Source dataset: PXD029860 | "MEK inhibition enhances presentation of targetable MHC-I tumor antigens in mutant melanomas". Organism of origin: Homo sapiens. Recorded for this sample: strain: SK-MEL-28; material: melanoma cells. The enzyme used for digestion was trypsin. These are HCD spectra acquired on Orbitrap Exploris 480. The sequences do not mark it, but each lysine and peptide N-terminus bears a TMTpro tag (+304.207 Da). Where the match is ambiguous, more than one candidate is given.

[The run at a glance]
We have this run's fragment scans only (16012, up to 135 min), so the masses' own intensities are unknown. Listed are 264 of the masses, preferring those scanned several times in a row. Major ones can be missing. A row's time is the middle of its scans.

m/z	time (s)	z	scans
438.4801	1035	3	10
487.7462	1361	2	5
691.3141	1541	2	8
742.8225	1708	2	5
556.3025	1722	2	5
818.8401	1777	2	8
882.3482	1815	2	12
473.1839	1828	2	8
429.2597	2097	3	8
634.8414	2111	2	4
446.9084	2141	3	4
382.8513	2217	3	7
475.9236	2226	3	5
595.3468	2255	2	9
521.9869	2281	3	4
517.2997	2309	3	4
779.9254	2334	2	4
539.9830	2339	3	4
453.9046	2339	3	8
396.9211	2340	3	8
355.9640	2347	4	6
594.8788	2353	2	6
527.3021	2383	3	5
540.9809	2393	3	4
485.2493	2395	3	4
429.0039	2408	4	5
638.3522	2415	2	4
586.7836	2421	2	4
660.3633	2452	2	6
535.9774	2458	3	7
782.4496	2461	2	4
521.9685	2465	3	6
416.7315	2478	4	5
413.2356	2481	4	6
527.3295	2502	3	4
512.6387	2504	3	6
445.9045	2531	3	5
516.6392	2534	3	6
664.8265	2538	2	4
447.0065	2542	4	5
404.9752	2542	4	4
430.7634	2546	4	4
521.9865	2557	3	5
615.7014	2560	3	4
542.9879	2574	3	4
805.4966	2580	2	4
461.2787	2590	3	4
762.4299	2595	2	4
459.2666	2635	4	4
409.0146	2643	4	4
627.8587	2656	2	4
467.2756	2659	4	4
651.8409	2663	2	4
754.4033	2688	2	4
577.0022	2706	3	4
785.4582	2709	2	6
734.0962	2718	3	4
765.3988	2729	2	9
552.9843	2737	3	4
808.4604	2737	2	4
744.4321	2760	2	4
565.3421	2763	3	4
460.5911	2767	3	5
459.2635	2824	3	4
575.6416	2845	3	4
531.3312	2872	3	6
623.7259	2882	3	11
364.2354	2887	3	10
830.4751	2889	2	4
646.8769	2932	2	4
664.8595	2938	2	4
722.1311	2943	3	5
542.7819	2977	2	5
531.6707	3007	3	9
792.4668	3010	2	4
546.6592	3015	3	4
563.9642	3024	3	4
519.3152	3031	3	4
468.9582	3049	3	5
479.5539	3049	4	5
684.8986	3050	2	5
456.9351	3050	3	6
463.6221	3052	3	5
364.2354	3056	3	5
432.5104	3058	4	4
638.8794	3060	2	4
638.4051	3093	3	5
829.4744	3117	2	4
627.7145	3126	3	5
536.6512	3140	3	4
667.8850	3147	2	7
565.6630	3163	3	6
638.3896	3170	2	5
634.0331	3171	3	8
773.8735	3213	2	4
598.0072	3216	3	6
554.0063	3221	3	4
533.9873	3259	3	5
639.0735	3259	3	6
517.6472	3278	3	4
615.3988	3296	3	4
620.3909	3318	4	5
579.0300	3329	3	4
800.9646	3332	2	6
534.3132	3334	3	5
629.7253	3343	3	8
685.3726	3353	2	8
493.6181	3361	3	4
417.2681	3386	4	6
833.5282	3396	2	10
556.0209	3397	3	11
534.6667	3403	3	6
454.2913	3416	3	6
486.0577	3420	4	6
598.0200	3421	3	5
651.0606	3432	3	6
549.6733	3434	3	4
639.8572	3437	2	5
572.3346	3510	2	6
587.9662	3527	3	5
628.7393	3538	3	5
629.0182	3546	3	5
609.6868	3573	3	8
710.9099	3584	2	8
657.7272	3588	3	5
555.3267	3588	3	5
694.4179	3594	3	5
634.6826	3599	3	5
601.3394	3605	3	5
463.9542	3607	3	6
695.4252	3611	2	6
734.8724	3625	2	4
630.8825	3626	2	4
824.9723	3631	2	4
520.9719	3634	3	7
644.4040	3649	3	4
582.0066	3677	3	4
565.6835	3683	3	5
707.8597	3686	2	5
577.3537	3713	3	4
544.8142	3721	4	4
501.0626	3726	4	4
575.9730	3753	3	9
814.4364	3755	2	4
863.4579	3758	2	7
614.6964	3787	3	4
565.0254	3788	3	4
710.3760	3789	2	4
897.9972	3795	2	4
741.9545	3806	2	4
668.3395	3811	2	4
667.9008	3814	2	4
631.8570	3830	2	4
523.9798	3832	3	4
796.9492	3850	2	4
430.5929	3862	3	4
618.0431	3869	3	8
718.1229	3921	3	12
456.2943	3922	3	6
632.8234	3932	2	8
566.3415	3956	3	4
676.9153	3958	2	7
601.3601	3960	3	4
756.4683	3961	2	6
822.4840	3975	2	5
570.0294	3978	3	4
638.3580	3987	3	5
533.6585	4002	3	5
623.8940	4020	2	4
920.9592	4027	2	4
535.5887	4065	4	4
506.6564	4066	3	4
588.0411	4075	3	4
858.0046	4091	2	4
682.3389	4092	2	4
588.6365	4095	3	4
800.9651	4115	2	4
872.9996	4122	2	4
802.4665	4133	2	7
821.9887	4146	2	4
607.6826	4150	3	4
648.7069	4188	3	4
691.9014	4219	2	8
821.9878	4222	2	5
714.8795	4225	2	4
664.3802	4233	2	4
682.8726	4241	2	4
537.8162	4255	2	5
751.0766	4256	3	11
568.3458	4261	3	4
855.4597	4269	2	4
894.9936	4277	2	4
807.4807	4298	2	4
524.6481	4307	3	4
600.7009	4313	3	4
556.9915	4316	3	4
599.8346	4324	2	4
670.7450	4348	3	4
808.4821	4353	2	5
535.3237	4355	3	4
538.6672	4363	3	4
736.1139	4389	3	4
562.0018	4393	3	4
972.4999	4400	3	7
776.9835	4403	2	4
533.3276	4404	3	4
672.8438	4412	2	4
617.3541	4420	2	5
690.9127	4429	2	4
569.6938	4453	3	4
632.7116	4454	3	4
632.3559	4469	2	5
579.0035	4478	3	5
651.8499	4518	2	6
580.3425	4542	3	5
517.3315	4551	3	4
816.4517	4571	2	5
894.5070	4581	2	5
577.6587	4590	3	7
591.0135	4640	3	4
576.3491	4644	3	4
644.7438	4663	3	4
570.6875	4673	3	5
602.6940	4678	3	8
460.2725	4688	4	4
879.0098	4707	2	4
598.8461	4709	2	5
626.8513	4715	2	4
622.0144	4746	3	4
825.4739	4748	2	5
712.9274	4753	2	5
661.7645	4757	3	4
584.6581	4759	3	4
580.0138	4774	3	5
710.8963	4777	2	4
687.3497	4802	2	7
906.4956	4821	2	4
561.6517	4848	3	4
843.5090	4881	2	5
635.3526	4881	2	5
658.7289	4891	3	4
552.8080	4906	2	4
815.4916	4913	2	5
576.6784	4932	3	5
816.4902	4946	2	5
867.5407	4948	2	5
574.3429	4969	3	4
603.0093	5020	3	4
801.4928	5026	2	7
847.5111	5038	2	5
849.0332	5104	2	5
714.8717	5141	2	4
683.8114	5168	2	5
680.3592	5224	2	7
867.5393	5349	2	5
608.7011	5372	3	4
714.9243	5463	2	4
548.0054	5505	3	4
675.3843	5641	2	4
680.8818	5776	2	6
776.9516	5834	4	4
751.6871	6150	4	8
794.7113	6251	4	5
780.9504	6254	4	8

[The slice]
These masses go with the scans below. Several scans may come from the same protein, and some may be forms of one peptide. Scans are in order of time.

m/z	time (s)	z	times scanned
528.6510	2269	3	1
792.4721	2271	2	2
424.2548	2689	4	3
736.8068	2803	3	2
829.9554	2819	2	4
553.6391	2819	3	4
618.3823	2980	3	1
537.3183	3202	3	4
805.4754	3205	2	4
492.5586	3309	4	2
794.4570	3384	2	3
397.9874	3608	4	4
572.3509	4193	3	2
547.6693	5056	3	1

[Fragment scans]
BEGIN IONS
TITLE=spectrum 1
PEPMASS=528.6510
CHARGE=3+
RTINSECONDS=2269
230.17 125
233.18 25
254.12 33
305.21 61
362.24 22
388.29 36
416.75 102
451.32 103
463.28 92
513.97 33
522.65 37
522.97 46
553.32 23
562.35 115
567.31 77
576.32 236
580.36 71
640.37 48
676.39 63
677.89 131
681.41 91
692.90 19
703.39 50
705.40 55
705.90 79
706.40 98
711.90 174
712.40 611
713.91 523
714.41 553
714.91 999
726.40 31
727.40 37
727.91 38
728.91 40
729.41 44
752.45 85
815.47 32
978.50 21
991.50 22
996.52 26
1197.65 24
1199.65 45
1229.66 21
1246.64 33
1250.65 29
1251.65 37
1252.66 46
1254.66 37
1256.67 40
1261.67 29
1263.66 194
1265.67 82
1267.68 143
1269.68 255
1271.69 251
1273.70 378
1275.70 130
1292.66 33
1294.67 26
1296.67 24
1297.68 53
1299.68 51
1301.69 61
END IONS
Fragment ions:
451.32 y(1) +K
580.36 y(2) +E
681.41 y(3) +T
752.45 y(4) +A
362.24 b(1) +G
463.28 b(2) +T
562.35 b(3) +V
676.39 b(4) +N
416.75 b(5)++ +R
567.31 b(8)++ +ATE
815.47 b(5)-NH3
522.65 parent-H2O+++
522.97 parent-NH3+++
305.21 intact tag
Potential peptides:
- GTVNRATEK (prob. 0.90)

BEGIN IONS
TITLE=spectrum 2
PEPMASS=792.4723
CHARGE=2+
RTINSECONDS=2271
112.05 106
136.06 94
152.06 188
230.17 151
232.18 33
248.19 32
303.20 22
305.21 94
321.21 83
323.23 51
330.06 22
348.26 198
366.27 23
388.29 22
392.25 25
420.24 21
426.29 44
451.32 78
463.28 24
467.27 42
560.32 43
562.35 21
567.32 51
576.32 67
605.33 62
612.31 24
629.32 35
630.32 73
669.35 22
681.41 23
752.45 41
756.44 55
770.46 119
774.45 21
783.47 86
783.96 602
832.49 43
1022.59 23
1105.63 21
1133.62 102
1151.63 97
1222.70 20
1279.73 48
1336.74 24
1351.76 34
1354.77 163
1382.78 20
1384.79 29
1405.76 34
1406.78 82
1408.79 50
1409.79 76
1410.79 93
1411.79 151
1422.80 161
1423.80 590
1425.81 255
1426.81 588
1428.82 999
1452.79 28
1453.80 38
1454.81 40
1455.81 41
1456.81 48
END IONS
Same neutral mass as scan 1, in a different charge state and at about the same time. The peaks in common include scan 1's b(2), b(3), b(8)++, y(1), y(3) and y(4).
Fragment ions:
451.32 y(1) +K
681.41 y(3) +TE
752.45 y(4) +A
1022.59 y(6) +NR
1222.70 y(8) +TV
463.28 b(2) +GT
562.35 b(3) +V
832.49 b(5) +NR
1133.62 b(8) +ATE
567.32 b(8)++
1105.63 a(8)
783.47 parent-H2O++
783.96 parent-NH3++
305.21 intact tag
Potential peptides:
- GTVNRATEK (prob. 0.70)

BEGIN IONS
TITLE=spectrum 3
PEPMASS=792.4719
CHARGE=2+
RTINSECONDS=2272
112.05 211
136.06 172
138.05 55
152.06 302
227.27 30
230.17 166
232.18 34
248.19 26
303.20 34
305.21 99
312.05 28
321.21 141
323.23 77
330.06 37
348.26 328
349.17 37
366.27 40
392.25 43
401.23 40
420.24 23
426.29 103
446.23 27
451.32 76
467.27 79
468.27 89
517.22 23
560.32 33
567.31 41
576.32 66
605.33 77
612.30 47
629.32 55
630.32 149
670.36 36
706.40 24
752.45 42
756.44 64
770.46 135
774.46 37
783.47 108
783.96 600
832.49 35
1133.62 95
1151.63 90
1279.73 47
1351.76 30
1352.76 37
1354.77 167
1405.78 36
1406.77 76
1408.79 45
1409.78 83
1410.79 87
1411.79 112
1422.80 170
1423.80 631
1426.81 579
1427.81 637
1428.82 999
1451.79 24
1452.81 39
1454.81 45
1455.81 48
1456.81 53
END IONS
Fragment ions: -
Potential peptides: not identified

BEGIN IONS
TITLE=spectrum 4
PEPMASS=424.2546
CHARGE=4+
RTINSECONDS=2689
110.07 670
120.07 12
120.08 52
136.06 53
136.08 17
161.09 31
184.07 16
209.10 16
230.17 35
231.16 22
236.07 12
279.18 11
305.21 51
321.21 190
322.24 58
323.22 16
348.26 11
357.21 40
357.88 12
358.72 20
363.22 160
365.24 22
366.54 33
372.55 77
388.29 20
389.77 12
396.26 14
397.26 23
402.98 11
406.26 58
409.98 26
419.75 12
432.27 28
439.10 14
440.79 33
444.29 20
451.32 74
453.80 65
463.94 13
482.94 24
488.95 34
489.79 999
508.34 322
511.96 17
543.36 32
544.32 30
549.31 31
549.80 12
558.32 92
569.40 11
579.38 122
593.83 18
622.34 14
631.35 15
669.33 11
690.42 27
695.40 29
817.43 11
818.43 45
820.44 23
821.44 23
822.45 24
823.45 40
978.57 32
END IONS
Fragment ions:
451.32 y(1) +K
508.34 y(2) +G
579.38 y(3) +A
358.72 y(4)++ +H
231.16 b(1)++ +R
432.27 b(5)++
978.57 b(6) +D
489.79 b(6)++
558.32 b(7)++ +H
372.55 b(7)+++
593.83 b(8)++ +A
622.34 b(9)++ +G
543.36 b(2)-NH3
690.42 b(3)-NH3
549.31 b(7)-H2O++
549.80 b(7)-NH3++
419.75 parent-H2O++++
209.10 HA internal
110.07 imm H
120.08 imm F
305.21 intact tag
Potential peptides:
- RVFVGDHAGK (prob. 0.99)

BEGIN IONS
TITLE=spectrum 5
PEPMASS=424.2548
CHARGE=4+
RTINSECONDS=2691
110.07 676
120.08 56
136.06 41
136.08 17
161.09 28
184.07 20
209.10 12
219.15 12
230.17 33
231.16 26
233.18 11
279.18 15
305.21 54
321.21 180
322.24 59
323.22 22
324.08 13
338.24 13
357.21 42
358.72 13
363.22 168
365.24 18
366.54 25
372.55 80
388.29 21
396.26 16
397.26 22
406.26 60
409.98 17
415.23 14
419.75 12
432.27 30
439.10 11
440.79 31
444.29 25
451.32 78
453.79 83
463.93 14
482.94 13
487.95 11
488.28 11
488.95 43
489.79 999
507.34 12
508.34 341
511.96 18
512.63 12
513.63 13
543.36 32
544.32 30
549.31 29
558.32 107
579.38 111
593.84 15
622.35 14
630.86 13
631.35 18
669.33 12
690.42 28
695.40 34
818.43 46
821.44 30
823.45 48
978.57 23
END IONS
Same precursor as scan 4 and at about the same time. The peaks in common include that scan's b(7)++, b(7)+++, b(8)++, b(9)++, y(1), y(2), y(3) and y(4)++.
Fragment ions:
451.32 y(1) +K
508.34 y(2) +G
579.38 y(3) +A
358.72 y(4)++ +H
231.16 b(1)++ +R
432.27 b(5)++
978.57 b(6) +D
489.79 b(6)++
558.32 b(7)++ +H
372.55 b(7)+++
593.84 b(8)++ +A
622.35 b(9)++ +G
415.23 b(9)+++
543.36 b(2)-NH3
690.42 b(3)-NH3
549.31 b(7)-H2O++
419.75 parent-H2O++++
209.10 HA internal
110.07 imm H
120.08 imm F
305.21 intact tag
Potential peptides:
- RVFVGDHAGK (prob. 0.99)

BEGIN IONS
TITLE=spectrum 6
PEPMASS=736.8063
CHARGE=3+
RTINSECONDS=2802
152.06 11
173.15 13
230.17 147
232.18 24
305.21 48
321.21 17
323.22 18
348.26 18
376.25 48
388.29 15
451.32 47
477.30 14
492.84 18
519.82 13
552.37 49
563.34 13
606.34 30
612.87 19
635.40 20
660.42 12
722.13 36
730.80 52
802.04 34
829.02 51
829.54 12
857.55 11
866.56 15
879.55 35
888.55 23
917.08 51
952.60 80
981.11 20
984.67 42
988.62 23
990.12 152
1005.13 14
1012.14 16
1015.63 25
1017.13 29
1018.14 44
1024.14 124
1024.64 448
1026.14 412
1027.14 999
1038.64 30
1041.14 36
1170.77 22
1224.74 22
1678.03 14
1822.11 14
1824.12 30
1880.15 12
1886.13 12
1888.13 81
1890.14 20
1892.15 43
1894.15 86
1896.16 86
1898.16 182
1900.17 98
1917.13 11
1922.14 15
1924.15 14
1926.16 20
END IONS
Fragment ions:
451.32 y(1) +K
552.37 y(2) +T
984.67 y(3) +K
492.84 y(3)++
1170.77 y(5) +SV
802.04 y(6)++ +K
866.56 y(7)++ +E
917.08 y(8)++ +T
376.25 b(1) +A
477.30 b(2) +T
606.34 b(3) +E
1038.64 b(4) +K
519.82 b(4)++
563.34 b(5)++ +S
1224.74 b(6) +V
612.87 b(6)++
829.02 b(7)++ +K
879.55 b(8)++ +T
857.55 y(7)-H2O++
348.26 a(1)
730.80 parent-H2O+++
305.21 intact tag
Potential peptides:
- ATEKSVKTK (prob. 0.99)

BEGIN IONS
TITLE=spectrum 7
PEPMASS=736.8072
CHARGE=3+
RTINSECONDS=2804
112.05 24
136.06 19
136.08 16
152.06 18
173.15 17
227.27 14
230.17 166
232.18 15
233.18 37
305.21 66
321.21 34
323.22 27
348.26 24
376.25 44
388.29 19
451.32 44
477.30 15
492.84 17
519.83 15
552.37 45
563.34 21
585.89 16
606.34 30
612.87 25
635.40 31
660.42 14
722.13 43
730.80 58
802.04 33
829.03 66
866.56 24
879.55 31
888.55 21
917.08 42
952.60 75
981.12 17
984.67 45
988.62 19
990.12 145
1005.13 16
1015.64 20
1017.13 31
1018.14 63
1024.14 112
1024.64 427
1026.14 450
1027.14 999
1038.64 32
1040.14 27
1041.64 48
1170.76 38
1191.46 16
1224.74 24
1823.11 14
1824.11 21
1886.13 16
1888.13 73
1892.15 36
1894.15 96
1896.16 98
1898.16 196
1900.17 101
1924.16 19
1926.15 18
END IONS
Same precursor as scan 6 and at about the same time. The peaks in common include that scan's y(1), y(2), y(3), y(3)++, y(5), y(6)++, y(7)++ and y(8)++.
Fragment ions:
451.32 y(1) +K
552.37 y(2) +T
984.67 y(3) +K
492.84 y(3)++
1170.76 y(5) +SV
585.89 y(5)++
802.04 y(6)++ +K
866.56 y(7)++ +E
917.08 y(8)++ +T
376.25 b(1) +A
477.30 b(2) +T
606.34 b(3) +E
1038.64 b(4) +K
519.83 b(4)++
563.34 b(5)++ +S
1224.74 b(6) +V
612.87 b(6)++
829.03 b(7)++ +K
879.55 b(8)++ +T
348.26 a(1)
730.80 parent-H2O+++
305.21 intact tag
Potential peptides:
- ATEKSVKTK (prob. 0.99)

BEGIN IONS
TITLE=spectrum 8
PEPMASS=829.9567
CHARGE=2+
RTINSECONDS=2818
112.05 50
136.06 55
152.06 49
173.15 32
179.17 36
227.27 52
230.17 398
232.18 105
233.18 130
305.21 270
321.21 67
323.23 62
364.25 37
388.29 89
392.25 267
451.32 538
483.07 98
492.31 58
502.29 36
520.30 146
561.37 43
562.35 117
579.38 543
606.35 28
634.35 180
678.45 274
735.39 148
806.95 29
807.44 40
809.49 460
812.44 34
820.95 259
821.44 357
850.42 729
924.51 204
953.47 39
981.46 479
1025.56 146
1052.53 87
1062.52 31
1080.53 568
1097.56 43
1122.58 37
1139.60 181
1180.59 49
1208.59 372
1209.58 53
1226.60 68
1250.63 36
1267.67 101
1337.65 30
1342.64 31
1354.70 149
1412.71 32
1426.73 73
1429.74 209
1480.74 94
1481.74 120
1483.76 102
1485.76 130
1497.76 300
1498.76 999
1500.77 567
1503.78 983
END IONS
Fragment ions:
451.32 y(1) +K
579.38 y(2) +Q
678.45 y(3) +V
809.49 y(4) +M
924.51 y(5) +D
1025.56 y(6) +T
1139.60 y(7) +N
1267.67 y(8) +Q
392.25 b(1) +S
520.30 b(2) +Q
634.35 b(3) +N
735.39 b(4) +T
850.42 b(5) +D
981.46 b(6) +M
1080.53 b(7) +V
1208.59 b(8) +Q
561.37 y(2)-H2O
562.35 y(2)-NH3
1122.58 y(7)-NH3
1250.63 y(8)-NH3
502.29 b(2)-H2O
1062.52 b(7)-H2O
364.25 a(1)
492.31 a(2)
606.35 a(3)
953.47 a(6)
1052.53 a(7)
1180.59 a(8)
820.95 parent-H2O++
821.44 parent-NH3++
305.21 intact tag
Potential peptides:
- SQNTDMVQK (prob. 0.99)

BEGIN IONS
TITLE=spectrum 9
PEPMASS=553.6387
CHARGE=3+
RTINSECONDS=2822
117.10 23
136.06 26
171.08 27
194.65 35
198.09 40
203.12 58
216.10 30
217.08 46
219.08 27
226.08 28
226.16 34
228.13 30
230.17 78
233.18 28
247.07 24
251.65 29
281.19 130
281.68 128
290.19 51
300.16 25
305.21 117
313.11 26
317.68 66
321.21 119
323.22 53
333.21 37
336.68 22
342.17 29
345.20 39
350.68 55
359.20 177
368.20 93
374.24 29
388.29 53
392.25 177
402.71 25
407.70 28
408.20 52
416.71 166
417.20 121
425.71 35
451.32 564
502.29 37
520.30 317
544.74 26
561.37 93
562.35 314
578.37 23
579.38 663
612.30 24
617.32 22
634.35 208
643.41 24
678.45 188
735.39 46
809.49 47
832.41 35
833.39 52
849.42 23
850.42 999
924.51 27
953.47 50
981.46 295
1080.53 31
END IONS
Same neutral mass as scan 8, at another charge and at about the same time. Shared peaks include that scan's b(5), b(6), b(7), y(1), y(2), y(3), y(4) and y(5).
Fragment ions:
451.32 y(1) +K
226.16 y(1)++
579.38 y(2) +Q
290.19 y(2)++
678.45 y(3) +V
809.49 y(4) +M
924.51 y(5) +D
392.25 b(1) +S
520.30 b(2) +Q
634.35 b(3) +N
735.39 b(4) +T
850.42 b(5) +D
981.46 b(6) +M
1080.53 b(7) +V
561.37 y(2)-H2O
562.35 y(2)-NH3
281.68 y(2)-NH3++
502.29 b(2)-H2O
617.32 b(3)-NH3
832.41 b(5)-H2O
833.39 b(5)-NH3
953.47 a(6)
198.09 NT-H2O internal
216.10 NT internal
217.08 TD internal
219.08 DM-CO internal
228.13 VQ internal
247.07 DM internal
305.21 intact tag
Potential peptides:
- SQNTDMVQK (prob. 0.99)

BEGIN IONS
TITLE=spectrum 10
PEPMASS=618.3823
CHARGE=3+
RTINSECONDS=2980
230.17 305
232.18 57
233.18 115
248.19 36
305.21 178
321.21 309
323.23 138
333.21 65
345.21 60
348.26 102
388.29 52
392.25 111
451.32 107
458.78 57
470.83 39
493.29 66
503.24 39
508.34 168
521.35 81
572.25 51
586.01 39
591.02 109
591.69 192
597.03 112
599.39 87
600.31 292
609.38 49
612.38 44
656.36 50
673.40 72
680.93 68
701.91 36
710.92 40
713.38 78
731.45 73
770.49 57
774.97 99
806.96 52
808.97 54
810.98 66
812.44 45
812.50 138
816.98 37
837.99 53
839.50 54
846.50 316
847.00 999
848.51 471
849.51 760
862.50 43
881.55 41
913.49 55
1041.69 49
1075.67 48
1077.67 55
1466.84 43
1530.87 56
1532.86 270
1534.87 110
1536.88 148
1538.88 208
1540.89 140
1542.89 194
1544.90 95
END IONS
Fragment ions:
451.32 y(1) +K
508.34 y(2) +G
470.83 y(3)++ +K
1041.69 y(4) +T
521.35 y(4)++
599.39 y(6)++ +GV
680.93 y(7)++ +Y
731.45 y(8)++ +T
392.25 b(1) +S
493.29 b(2) +T
656.36 b(3) +Y
713.38 b(4) +G
812.44 b(5) +V
913.49 b(6) +T
673.40 b(7)++ +K
701.91 b(8)++ +G
612.38 parent-H2O+++
305.21 intact tag
Potential peptides:
- STYGVTKGK (prob. 0.90)

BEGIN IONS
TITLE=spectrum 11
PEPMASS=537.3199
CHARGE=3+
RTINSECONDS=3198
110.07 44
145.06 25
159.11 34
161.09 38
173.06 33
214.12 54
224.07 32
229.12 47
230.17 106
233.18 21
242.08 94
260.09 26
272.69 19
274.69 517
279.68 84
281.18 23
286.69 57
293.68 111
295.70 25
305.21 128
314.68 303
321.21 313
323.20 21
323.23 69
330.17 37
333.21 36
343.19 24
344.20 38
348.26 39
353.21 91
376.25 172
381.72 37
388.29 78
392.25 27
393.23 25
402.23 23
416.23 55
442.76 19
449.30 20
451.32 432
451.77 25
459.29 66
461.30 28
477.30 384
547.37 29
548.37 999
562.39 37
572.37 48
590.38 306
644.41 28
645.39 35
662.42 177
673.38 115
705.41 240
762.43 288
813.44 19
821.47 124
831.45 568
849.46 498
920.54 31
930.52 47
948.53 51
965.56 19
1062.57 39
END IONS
Fragment ions:
451.32 y(1) +K
548.37 y(2) +P
274.69 y(2)++
662.42 y(3) +N
376.25 b(1) +A
477.30 b(2) +T
590.38 b(3) +I
705.41 b(4) +D
762.43 b(5) +G
849.46 b(6) +S
948.53 b(7) +V
1062.57 b(8) +N
644.41 y(3)-H2O
645.39 y(3)-NH3
323.20 y(3)-NH3++
459.29 b(2)-H2O
572.37 b(3)-H2O
831.45 b(6)-H2O
930.52 b(7)-H2O
348.26 a(1)
449.30 a(2)
562.39 a(3)
821.47 a(6)
920.54 a(7)
145.06 GS internal
173.06 DG internal
214.12 VN internal
229.12 ID internal
242.08 DGS-H2O internal
260.09 DGS internal
330.17 TID internal
305.21 intact tag
Potential peptides:
- ATIDGSVNPK (prob. 0.99)

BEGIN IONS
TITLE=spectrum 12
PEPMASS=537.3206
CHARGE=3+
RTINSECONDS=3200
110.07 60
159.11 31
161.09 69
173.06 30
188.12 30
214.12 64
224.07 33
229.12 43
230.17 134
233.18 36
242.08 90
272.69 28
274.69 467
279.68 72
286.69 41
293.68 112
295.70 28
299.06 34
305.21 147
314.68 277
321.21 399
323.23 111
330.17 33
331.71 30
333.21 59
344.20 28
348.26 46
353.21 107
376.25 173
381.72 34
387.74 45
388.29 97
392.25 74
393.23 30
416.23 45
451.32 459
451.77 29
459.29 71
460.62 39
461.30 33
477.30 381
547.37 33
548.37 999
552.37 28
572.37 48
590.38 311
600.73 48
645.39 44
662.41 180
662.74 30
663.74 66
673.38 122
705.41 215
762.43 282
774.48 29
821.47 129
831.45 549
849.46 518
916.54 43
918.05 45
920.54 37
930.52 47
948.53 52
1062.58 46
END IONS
Same precursor as scan 11 and at about the same time. Recurring here: scan 11's b(5), b(6), b(7), b(8), y(1), y(2), y(2)++ and y(3).
Fragment ions:
451.32 y(1) +K
548.37 y(2) +P
274.69 y(2)++
662.41 y(3) +N
331.71 y(3)++
376.25 b(1) +A
477.30 b(2) +T
590.38 b(3) +I
705.41 b(4) +D
762.43 b(5) +G
849.46 b(6) +S
948.53 b(7) +V
1062.58 b(8) +N
645.39 y(3)-NH3
459.29 b(2)-H2O
572.37 b(3)-H2O
831.45 b(6)-H2O
930.52 b(7)-H2O
348.26 a(1)
821.47 a(6)
920.54 a(7)
173.06 DG internal
214.12 VN internal
229.12 ID internal
330.17 TID internal
305.21 intact tag
Potential peptides:
- ATIDGSVNPK (prob. 0.99)

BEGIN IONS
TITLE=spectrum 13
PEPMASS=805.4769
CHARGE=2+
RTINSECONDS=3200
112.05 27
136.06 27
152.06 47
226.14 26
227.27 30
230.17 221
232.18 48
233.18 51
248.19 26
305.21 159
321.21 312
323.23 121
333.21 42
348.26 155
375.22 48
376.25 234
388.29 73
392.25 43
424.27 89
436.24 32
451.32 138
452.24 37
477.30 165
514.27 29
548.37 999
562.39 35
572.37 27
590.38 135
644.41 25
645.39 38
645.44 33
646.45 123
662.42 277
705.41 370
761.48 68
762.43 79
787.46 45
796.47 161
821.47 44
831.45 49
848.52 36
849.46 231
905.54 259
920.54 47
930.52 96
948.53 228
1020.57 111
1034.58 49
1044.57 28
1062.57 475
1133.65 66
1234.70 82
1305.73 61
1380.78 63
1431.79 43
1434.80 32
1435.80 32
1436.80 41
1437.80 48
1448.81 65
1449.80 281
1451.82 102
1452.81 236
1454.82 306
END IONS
The same neutral mass as scan 12, in a different charge state and at about the same time. The peaks in common include scan 12's b(4), b(5), b(6), b(7), b(8), y(1), y(2) and y(3).
Fragment ions:
451.32 y(1) +K
548.37 y(2) +P
662.42 y(3) +N
761.48 y(4) +V
848.52 y(5) +S
905.54 y(6) +G
1020.57 y(7) +D
1133.65 y(8) +I
1234.70 y(9) +T
376.25 b(1) +A
477.30 b(2) +T
590.38 b(3) +I
705.41 b(4) +D
762.43 b(5) +G
849.46 b(6) +S
948.53 b(7) +V
1062.57 b(8) +N
644.41 y(3)-H2O
645.39 y(3)-NH3
572.37 b(3)-H2O
831.45 b(6)-H2O
930.52 b(7)-H2O
1044.57 b(8)-H2O
348.26 a(1)
562.39 a(3)
821.47 a(6)
920.54 a(7)
1034.58 a(8)
796.47 parent-H2O++
305.21 intact tag
Potential peptides:
- ATIDGSVNPK (prob. 0.99)

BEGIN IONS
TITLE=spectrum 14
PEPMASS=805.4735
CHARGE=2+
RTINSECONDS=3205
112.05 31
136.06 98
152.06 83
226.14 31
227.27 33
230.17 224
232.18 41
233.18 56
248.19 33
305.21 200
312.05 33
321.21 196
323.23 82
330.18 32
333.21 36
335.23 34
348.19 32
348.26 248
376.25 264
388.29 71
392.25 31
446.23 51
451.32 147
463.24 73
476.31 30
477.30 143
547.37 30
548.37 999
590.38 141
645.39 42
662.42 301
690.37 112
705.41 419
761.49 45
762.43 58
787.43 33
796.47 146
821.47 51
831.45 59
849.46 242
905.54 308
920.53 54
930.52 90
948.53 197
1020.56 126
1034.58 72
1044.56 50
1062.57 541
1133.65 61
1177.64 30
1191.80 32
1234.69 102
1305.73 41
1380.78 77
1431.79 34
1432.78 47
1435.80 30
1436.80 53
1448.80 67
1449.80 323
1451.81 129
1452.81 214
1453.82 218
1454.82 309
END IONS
The same neutral mass as scan 11, in a different charge state and at about the same time. The peaks in common include that scan's b(4), b(5), b(6), b(7), b(8), y(1), y(2) and y(3).
Fragment ions:
451.32 y(1) +K
548.37 y(2) +P
662.42 y(3) +N
761.49 y(4) +V
905.54 y(6) +GS
1020.56 y(7) +D
1133.65 y(8) +I
1234.69 y(9) +T
376.25 b(1) +A
477.30 b(2) +T
590.38 b(3) +I
705.41 b(4) +D
762.43 b(5) +G
849.46 b(6) +S
948.53 b(7) +V
1062.57 b(8) +N
645.39 y(3)-NH3
831.45 b(6)-H2O
930.52 b(7)-H2O
1044.56 b(8)-H2O
348.26 a(1)
821.47 a(6)
920.53 a(7)
1034.58 a(8)
796.47 parent-H2O++
305.21 intact tag
Potential peptides:
- ATIDGSVNPK (prob. 0.99)

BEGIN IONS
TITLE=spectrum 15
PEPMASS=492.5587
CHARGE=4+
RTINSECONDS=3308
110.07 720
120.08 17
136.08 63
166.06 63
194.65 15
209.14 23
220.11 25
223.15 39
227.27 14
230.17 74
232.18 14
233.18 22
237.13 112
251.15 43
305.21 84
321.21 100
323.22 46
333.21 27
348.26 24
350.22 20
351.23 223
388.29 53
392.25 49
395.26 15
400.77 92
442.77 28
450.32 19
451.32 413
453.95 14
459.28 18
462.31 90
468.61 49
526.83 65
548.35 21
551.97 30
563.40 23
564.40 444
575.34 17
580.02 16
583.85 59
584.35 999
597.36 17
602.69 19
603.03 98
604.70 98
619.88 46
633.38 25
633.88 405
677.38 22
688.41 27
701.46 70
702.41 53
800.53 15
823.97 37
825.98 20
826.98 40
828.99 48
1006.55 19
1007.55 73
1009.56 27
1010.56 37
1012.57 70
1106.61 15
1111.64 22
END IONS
Fragment ions:
451.32 y(1) +K
564.40 y(2) +L
701.46 y(3) +H
351.23 y(3)++
800.53 y(4) +V
400.77 y(4)++
392.25 b(1) +S
462.31 b(3)++ +VK
526.83 b(4)++ +E
584.35 b(5)++ +D
633.88 b(6)++ +V
702.41 b(7)++ +H
468.61 b(7)+++
575.34 b(5)-H2O++
209.14 VH-CO internal
223.15 HL-CO internal
237.13 VH internal
251.15 HL internal
350.22 VHL internal
677.38 KED internal
110.07 imm H
305.21 intact tag
Potential peptides:
- SVKEDVHLK (prob. 0.99)

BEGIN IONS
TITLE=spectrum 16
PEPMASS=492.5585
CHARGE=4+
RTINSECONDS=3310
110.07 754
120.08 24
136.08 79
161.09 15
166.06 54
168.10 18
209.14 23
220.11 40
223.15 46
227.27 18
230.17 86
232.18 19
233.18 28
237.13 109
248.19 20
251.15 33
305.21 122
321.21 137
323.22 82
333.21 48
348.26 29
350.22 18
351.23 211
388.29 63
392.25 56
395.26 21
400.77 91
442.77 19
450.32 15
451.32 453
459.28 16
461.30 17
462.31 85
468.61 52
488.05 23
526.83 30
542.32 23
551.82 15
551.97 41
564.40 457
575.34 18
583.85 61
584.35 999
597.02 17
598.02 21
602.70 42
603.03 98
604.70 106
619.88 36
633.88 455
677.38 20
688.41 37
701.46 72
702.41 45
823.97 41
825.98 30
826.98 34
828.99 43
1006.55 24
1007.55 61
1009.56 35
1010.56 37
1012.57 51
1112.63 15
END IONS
Same precursor as scan 15 and at about the same time. Shared peaks include scan 15's b(6)++, b(7)++, b(7)+++, y(1), y(2), y(3), y(3)++ and y(4)++.
Fragment ions:
451.32 y(1) +K
564.40 y(2) +L
701.46 y(3) +H
351.23 y(3)++
400.77 y(4)++ +V
392.25 b(1) +S
462.31 b(3)++ +VK
526.83 b(4)++ +E
584.35 b(5)++ +D
633.88 b(6)++ +V
702.41 b(7)++ +H
468.61 b(7)+++
575.34 b(5)-H2O++
488.05 parent-H2O++++
209.14 VH-CO internal
223.15 HL-CO internal
237.13 VH internal
251.15 HL internal
350.22 VHL internal
677.38 KED internal
110.07 imm H
305.21 intact tag
Potential peptides:
- SVKEDVHLK (prob. 0.99)

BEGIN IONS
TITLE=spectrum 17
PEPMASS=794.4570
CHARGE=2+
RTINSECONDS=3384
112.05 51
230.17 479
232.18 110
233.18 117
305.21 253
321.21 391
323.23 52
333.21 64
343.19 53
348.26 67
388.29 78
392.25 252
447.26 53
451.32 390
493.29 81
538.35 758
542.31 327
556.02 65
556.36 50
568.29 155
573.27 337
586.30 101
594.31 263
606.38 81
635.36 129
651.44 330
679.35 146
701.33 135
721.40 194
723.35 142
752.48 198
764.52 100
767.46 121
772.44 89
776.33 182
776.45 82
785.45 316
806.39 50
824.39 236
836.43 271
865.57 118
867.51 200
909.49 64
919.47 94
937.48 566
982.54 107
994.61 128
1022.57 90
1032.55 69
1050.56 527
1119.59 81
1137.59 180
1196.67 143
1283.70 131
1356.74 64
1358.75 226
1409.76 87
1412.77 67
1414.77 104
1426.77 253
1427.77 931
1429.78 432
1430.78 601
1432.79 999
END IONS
Fragment ions:
451.32 y(1) +K
538.35 y(2) +S
651.44 y(3) +I
752.48 y(4) +T
867.51 y(5) +D
982.54 y(6) +D
1196.67 y(8) +TI
392.25 b(1) +S
493.29 b(2) +T
606.38 b(3) +I
721.40 b(4) +D
836.43 b(5) +D
937.48 b(6) +T
1050.56 b(7) +I
1137.59 b(8) +S
919.47 b(6)-H2O
1032.55 b(7)-H2O
1119.59 b(8)-H2O
909.49 a(6)
1022.57 a(7)
785.45 parent-H2O++
305.21 intact tag
Potential peptides:
- STIDDTISK (prob. 0.99)

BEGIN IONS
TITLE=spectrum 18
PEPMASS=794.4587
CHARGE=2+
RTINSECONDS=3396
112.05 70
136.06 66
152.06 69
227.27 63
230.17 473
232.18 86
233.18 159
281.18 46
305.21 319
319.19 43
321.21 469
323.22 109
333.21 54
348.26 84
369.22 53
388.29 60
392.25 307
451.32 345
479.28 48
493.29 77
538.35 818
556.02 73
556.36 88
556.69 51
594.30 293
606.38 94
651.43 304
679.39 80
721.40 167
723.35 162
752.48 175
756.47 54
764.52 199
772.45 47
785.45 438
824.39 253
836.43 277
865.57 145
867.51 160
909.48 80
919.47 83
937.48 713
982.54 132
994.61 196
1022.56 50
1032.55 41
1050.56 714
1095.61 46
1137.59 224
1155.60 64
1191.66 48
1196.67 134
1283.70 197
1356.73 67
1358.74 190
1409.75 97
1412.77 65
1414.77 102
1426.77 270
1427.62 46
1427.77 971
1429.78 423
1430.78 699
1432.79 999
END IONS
The same precursor as scan 17 and at about the same time. Shared peaks include that scan's b(8), y(1), y(2), y(3), y(4), y(5), y(6) and y(8).
Fragment ions:
451.32 y(1) +K
538.35 y(2) +S
651.43 y(3) +I
752.48 y(4) +T
867.51 y(5) +D
982.54 y(6) +D
1095.61 y(7) +I
1196.67 y(8) +T
392.25 b(1) +S
493.29 b(2) +T
606.38 b(3) +I
721.40 b(4) +D
836.43 b(5) +D
937.48 b(6) +T
1050.56 b(7) +I
1137.59 b(8) +S
919.47 b(6)-H2O
1032.55 b(7)-H2O
909.48 a(6)
1022.56 a(7)
785.45 parent-H2O++
305.21 intact tag
Potential peptides:
- STIDDTISK (prob. 0.99)

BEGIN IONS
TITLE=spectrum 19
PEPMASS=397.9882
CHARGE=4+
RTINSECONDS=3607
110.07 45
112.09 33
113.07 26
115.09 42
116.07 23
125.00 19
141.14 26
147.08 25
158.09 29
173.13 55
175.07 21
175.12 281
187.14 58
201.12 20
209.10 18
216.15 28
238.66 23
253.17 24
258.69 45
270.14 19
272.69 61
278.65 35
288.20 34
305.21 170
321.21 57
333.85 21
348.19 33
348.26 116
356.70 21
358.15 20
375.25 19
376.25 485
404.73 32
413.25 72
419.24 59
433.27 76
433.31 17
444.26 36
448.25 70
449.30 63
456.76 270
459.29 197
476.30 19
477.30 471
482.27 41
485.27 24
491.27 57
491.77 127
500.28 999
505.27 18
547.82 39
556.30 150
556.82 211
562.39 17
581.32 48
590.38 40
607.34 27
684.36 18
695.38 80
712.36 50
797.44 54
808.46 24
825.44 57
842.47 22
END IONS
Fragment ions:
175.12 y(1) +R
288.20 y(2) +I
419.24 y(3) +M
556.30 y(4) +H
278.65 y(4)++
356.70 y(5)++ +R
413.25 y(6)++ +I
456.76 y(7)++ +S
500.28 y(8)++ +S
333.85 y(8)+++
556.82 y(9)++ +L
607.34 y(10)++ +T
376.25 b(1) +A
477.30 b(2) +T
590.38 b(3) +L
158.09 y(1)-NH3
270.14 y(4)-NH3++
695.38 y(5)-NH3
348.19 y(5)-NH3++
808.46 y(6)-NH3
404.73 y(6)-NH3++
448.25 y(7)-NH3++
491.27 y(8)-H2O++
491.77 y(8)-NH3++
547.82 y(9)-H2O++
459.29 b(2)-H2O
348.26 a(1)
449.30 a(2)
562.39 a(3)
147.08 SS-CO internal
173.13 LS-CO internal
175.07 SS internal
201.12 LS internal
444.26 SSIR internal
110.07 imm H
112.09 imm R-NH3
305.21 intact tag
Potential peptides:
- ATLSSIRHMIR (prob. 0.99)

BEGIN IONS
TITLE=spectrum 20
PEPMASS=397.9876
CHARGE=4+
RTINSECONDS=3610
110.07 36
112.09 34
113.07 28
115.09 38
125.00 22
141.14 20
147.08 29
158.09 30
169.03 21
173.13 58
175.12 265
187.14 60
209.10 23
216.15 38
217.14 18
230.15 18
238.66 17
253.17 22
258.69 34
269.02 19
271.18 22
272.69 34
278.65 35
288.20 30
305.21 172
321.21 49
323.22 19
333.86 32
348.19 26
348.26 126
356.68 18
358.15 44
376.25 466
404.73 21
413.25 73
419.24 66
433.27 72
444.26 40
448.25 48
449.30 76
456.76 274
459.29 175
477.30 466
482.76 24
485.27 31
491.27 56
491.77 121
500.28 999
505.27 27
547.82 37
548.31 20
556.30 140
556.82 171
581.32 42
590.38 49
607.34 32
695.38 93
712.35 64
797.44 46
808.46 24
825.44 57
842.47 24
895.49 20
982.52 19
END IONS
Same precursor as scan 19 and at about the same time. Recurring here: that scan's y(4), y(4)++, y(6)++, y(7)++, y(8)++, y(8)+++, y(9)++ and y(10)++.
Fragment ions:
175.12 y(1) +R
288.20 y(2) +I
419.24 y(3) +M
556.30 y(4) +H
278.65 y(4)++
413.25 y(6)++ +IR
456.76 y(7)++ +S
500.28 y(8)++ +S
333.86 y(8)+++
556.82 y(9)++ +L
607.34 y(10)++ +T
376.25 b(1) +A
477.30 b(2) +T
590.38 b(3) +L
158.09 y(1)-NH3
271.18 y(2)-NH3
695.38 y(5)-NH3
348.19 y(5)-NH3++
808.46 y(6)-NH3
404.73 y(6)-NH3++
895.49 y(7)-NH3
448.25 y(7)-NH3++
982.52 y(8)-NH3
491.27 y(8)-H2O++
491.77 y(8)-NH3++
547.82 y(9)-H2O++
548.31 y(9)-NH3++
459.29 b(2)-H2O
348.26 a(1)
449.30 a(2)
444.26 SSIR internal
110.07 imm H
112.09 imm R-NH3
305.21 intact tag
Potential peptides:
- ATLSSIRHMIR (prob. 0.99)

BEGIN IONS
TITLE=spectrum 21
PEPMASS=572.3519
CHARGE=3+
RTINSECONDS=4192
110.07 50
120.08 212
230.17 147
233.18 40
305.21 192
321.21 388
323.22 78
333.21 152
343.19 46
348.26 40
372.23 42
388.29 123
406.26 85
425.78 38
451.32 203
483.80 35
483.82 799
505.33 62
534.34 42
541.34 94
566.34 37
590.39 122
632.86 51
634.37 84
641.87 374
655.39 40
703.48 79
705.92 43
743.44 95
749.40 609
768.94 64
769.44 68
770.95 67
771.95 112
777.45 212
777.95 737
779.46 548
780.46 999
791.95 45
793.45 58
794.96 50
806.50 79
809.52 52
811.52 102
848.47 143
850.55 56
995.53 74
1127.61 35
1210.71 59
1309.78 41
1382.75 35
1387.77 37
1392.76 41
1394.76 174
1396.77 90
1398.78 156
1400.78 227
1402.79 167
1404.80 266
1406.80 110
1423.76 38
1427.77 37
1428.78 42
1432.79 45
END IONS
Fragment ions:
451.32 y(1) +K
483.82 y(5)++
541.34 y(6)++ +D
1210.71 y(7) +E
1309.78 y(8) +V
655.39 y(8)++
406.26 b(1) +T
505.33 b(2) +V
634.37 b(3) +E
749.40 b(4) +D
848.47 b(5) +V
995.53 b(6) +F
632.86 b(8)++ +LR
590.39 y(2)-NH3
703.48 y(3)-NH3
850.55 y(4)-NH3
425.78 y(4)-NH3++
566.34 parent-H2O+++
120.08 imm F
305.21 intact tag
Potential peptides:
- TVEDVFLRK (prob. 0.99)

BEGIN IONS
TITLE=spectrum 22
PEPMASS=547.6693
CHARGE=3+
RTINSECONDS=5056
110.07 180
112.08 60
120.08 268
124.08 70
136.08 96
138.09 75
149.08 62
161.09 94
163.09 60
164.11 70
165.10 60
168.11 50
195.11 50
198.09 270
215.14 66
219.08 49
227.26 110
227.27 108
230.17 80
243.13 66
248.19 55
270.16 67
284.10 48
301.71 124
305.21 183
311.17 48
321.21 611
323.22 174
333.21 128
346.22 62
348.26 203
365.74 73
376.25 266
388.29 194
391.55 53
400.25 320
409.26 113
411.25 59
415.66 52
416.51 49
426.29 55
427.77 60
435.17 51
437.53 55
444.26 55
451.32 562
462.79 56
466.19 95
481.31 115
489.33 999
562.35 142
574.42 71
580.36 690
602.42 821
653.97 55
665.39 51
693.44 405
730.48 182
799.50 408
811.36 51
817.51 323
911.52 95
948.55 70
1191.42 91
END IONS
Fragment ions:
451.32 y(1) +K
580.36 y(2) +E
693.44 y(3) +L
911.52 y(5) +SM
376.25 b(1) +A
489.33 b(2) +L
602.42 b(3) +I
730.48 b(4) +Q
817.51 b(5) +S
948.55 b(6) +M
562.35 y(2)-H2O
799.50 b(5)-H2O
348.26 a(1)
574.42 a(3)
215.14 LE-CO internal
219.08 SM internal
243.13 LE internal
305.21 intact tag
Potential peptides:
- ALIQSMLEK (prob. 0.99)

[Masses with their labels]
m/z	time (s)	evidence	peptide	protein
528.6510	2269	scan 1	GTVNRATEK	PTTG1 (or a close relative)
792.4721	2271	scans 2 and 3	GTVNRATEK (uncertain)	PTTG1 (or a close relative), if the peptide is right
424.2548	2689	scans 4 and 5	RVFVGDHAGK	HPS5
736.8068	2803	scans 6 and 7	ATEKSVKTK	PTTG1
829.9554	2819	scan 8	SQNTDMVQK	CLINT1
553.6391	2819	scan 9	SQNTDMVQK	CLINT1
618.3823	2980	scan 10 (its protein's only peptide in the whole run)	STYGVTKGK	HNRNPUL2 (rests on one peptide)
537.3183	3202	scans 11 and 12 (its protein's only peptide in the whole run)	ATIDGSVNPK	TTF2 (rests on one peptide)
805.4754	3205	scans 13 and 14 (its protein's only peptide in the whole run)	ATIDGSVNPK	TTF2 (rests on one peptide)
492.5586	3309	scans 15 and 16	SVKEDVHLK	EIF4G3
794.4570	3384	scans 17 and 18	STIDDTISK	CLINT1
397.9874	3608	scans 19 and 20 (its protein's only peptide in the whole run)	ATLSSIRHMIR	RPL28 (rests on one peptide)
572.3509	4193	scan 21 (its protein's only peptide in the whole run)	TVEDVFLRK	MRPS24 (rests on one peptide)
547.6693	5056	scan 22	ALIQSMLEK	HPS5

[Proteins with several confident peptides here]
- Scans 1, 6 and 7: 2 peptides of Securin (PTTG1, O95997). These scans cover residues 65-78 of its 202 residues. 1 of the peptides could also come from a close relative. Scan 2 may belong here too.
- Scans 4, 5 and 22: 2 peptides of BLOC-2 complex member HPS5 (HPS5, Q9UPZ3). These scans cover residues 137-146 and 1111-1119 of its 1129 residues.
- Scans 8, 9, 17 and 18: 2 peptides of Clathrin interactor 1 (CLINT1, Q14677). These scans cover residues 210-218 and 459-467 of its 625 residues.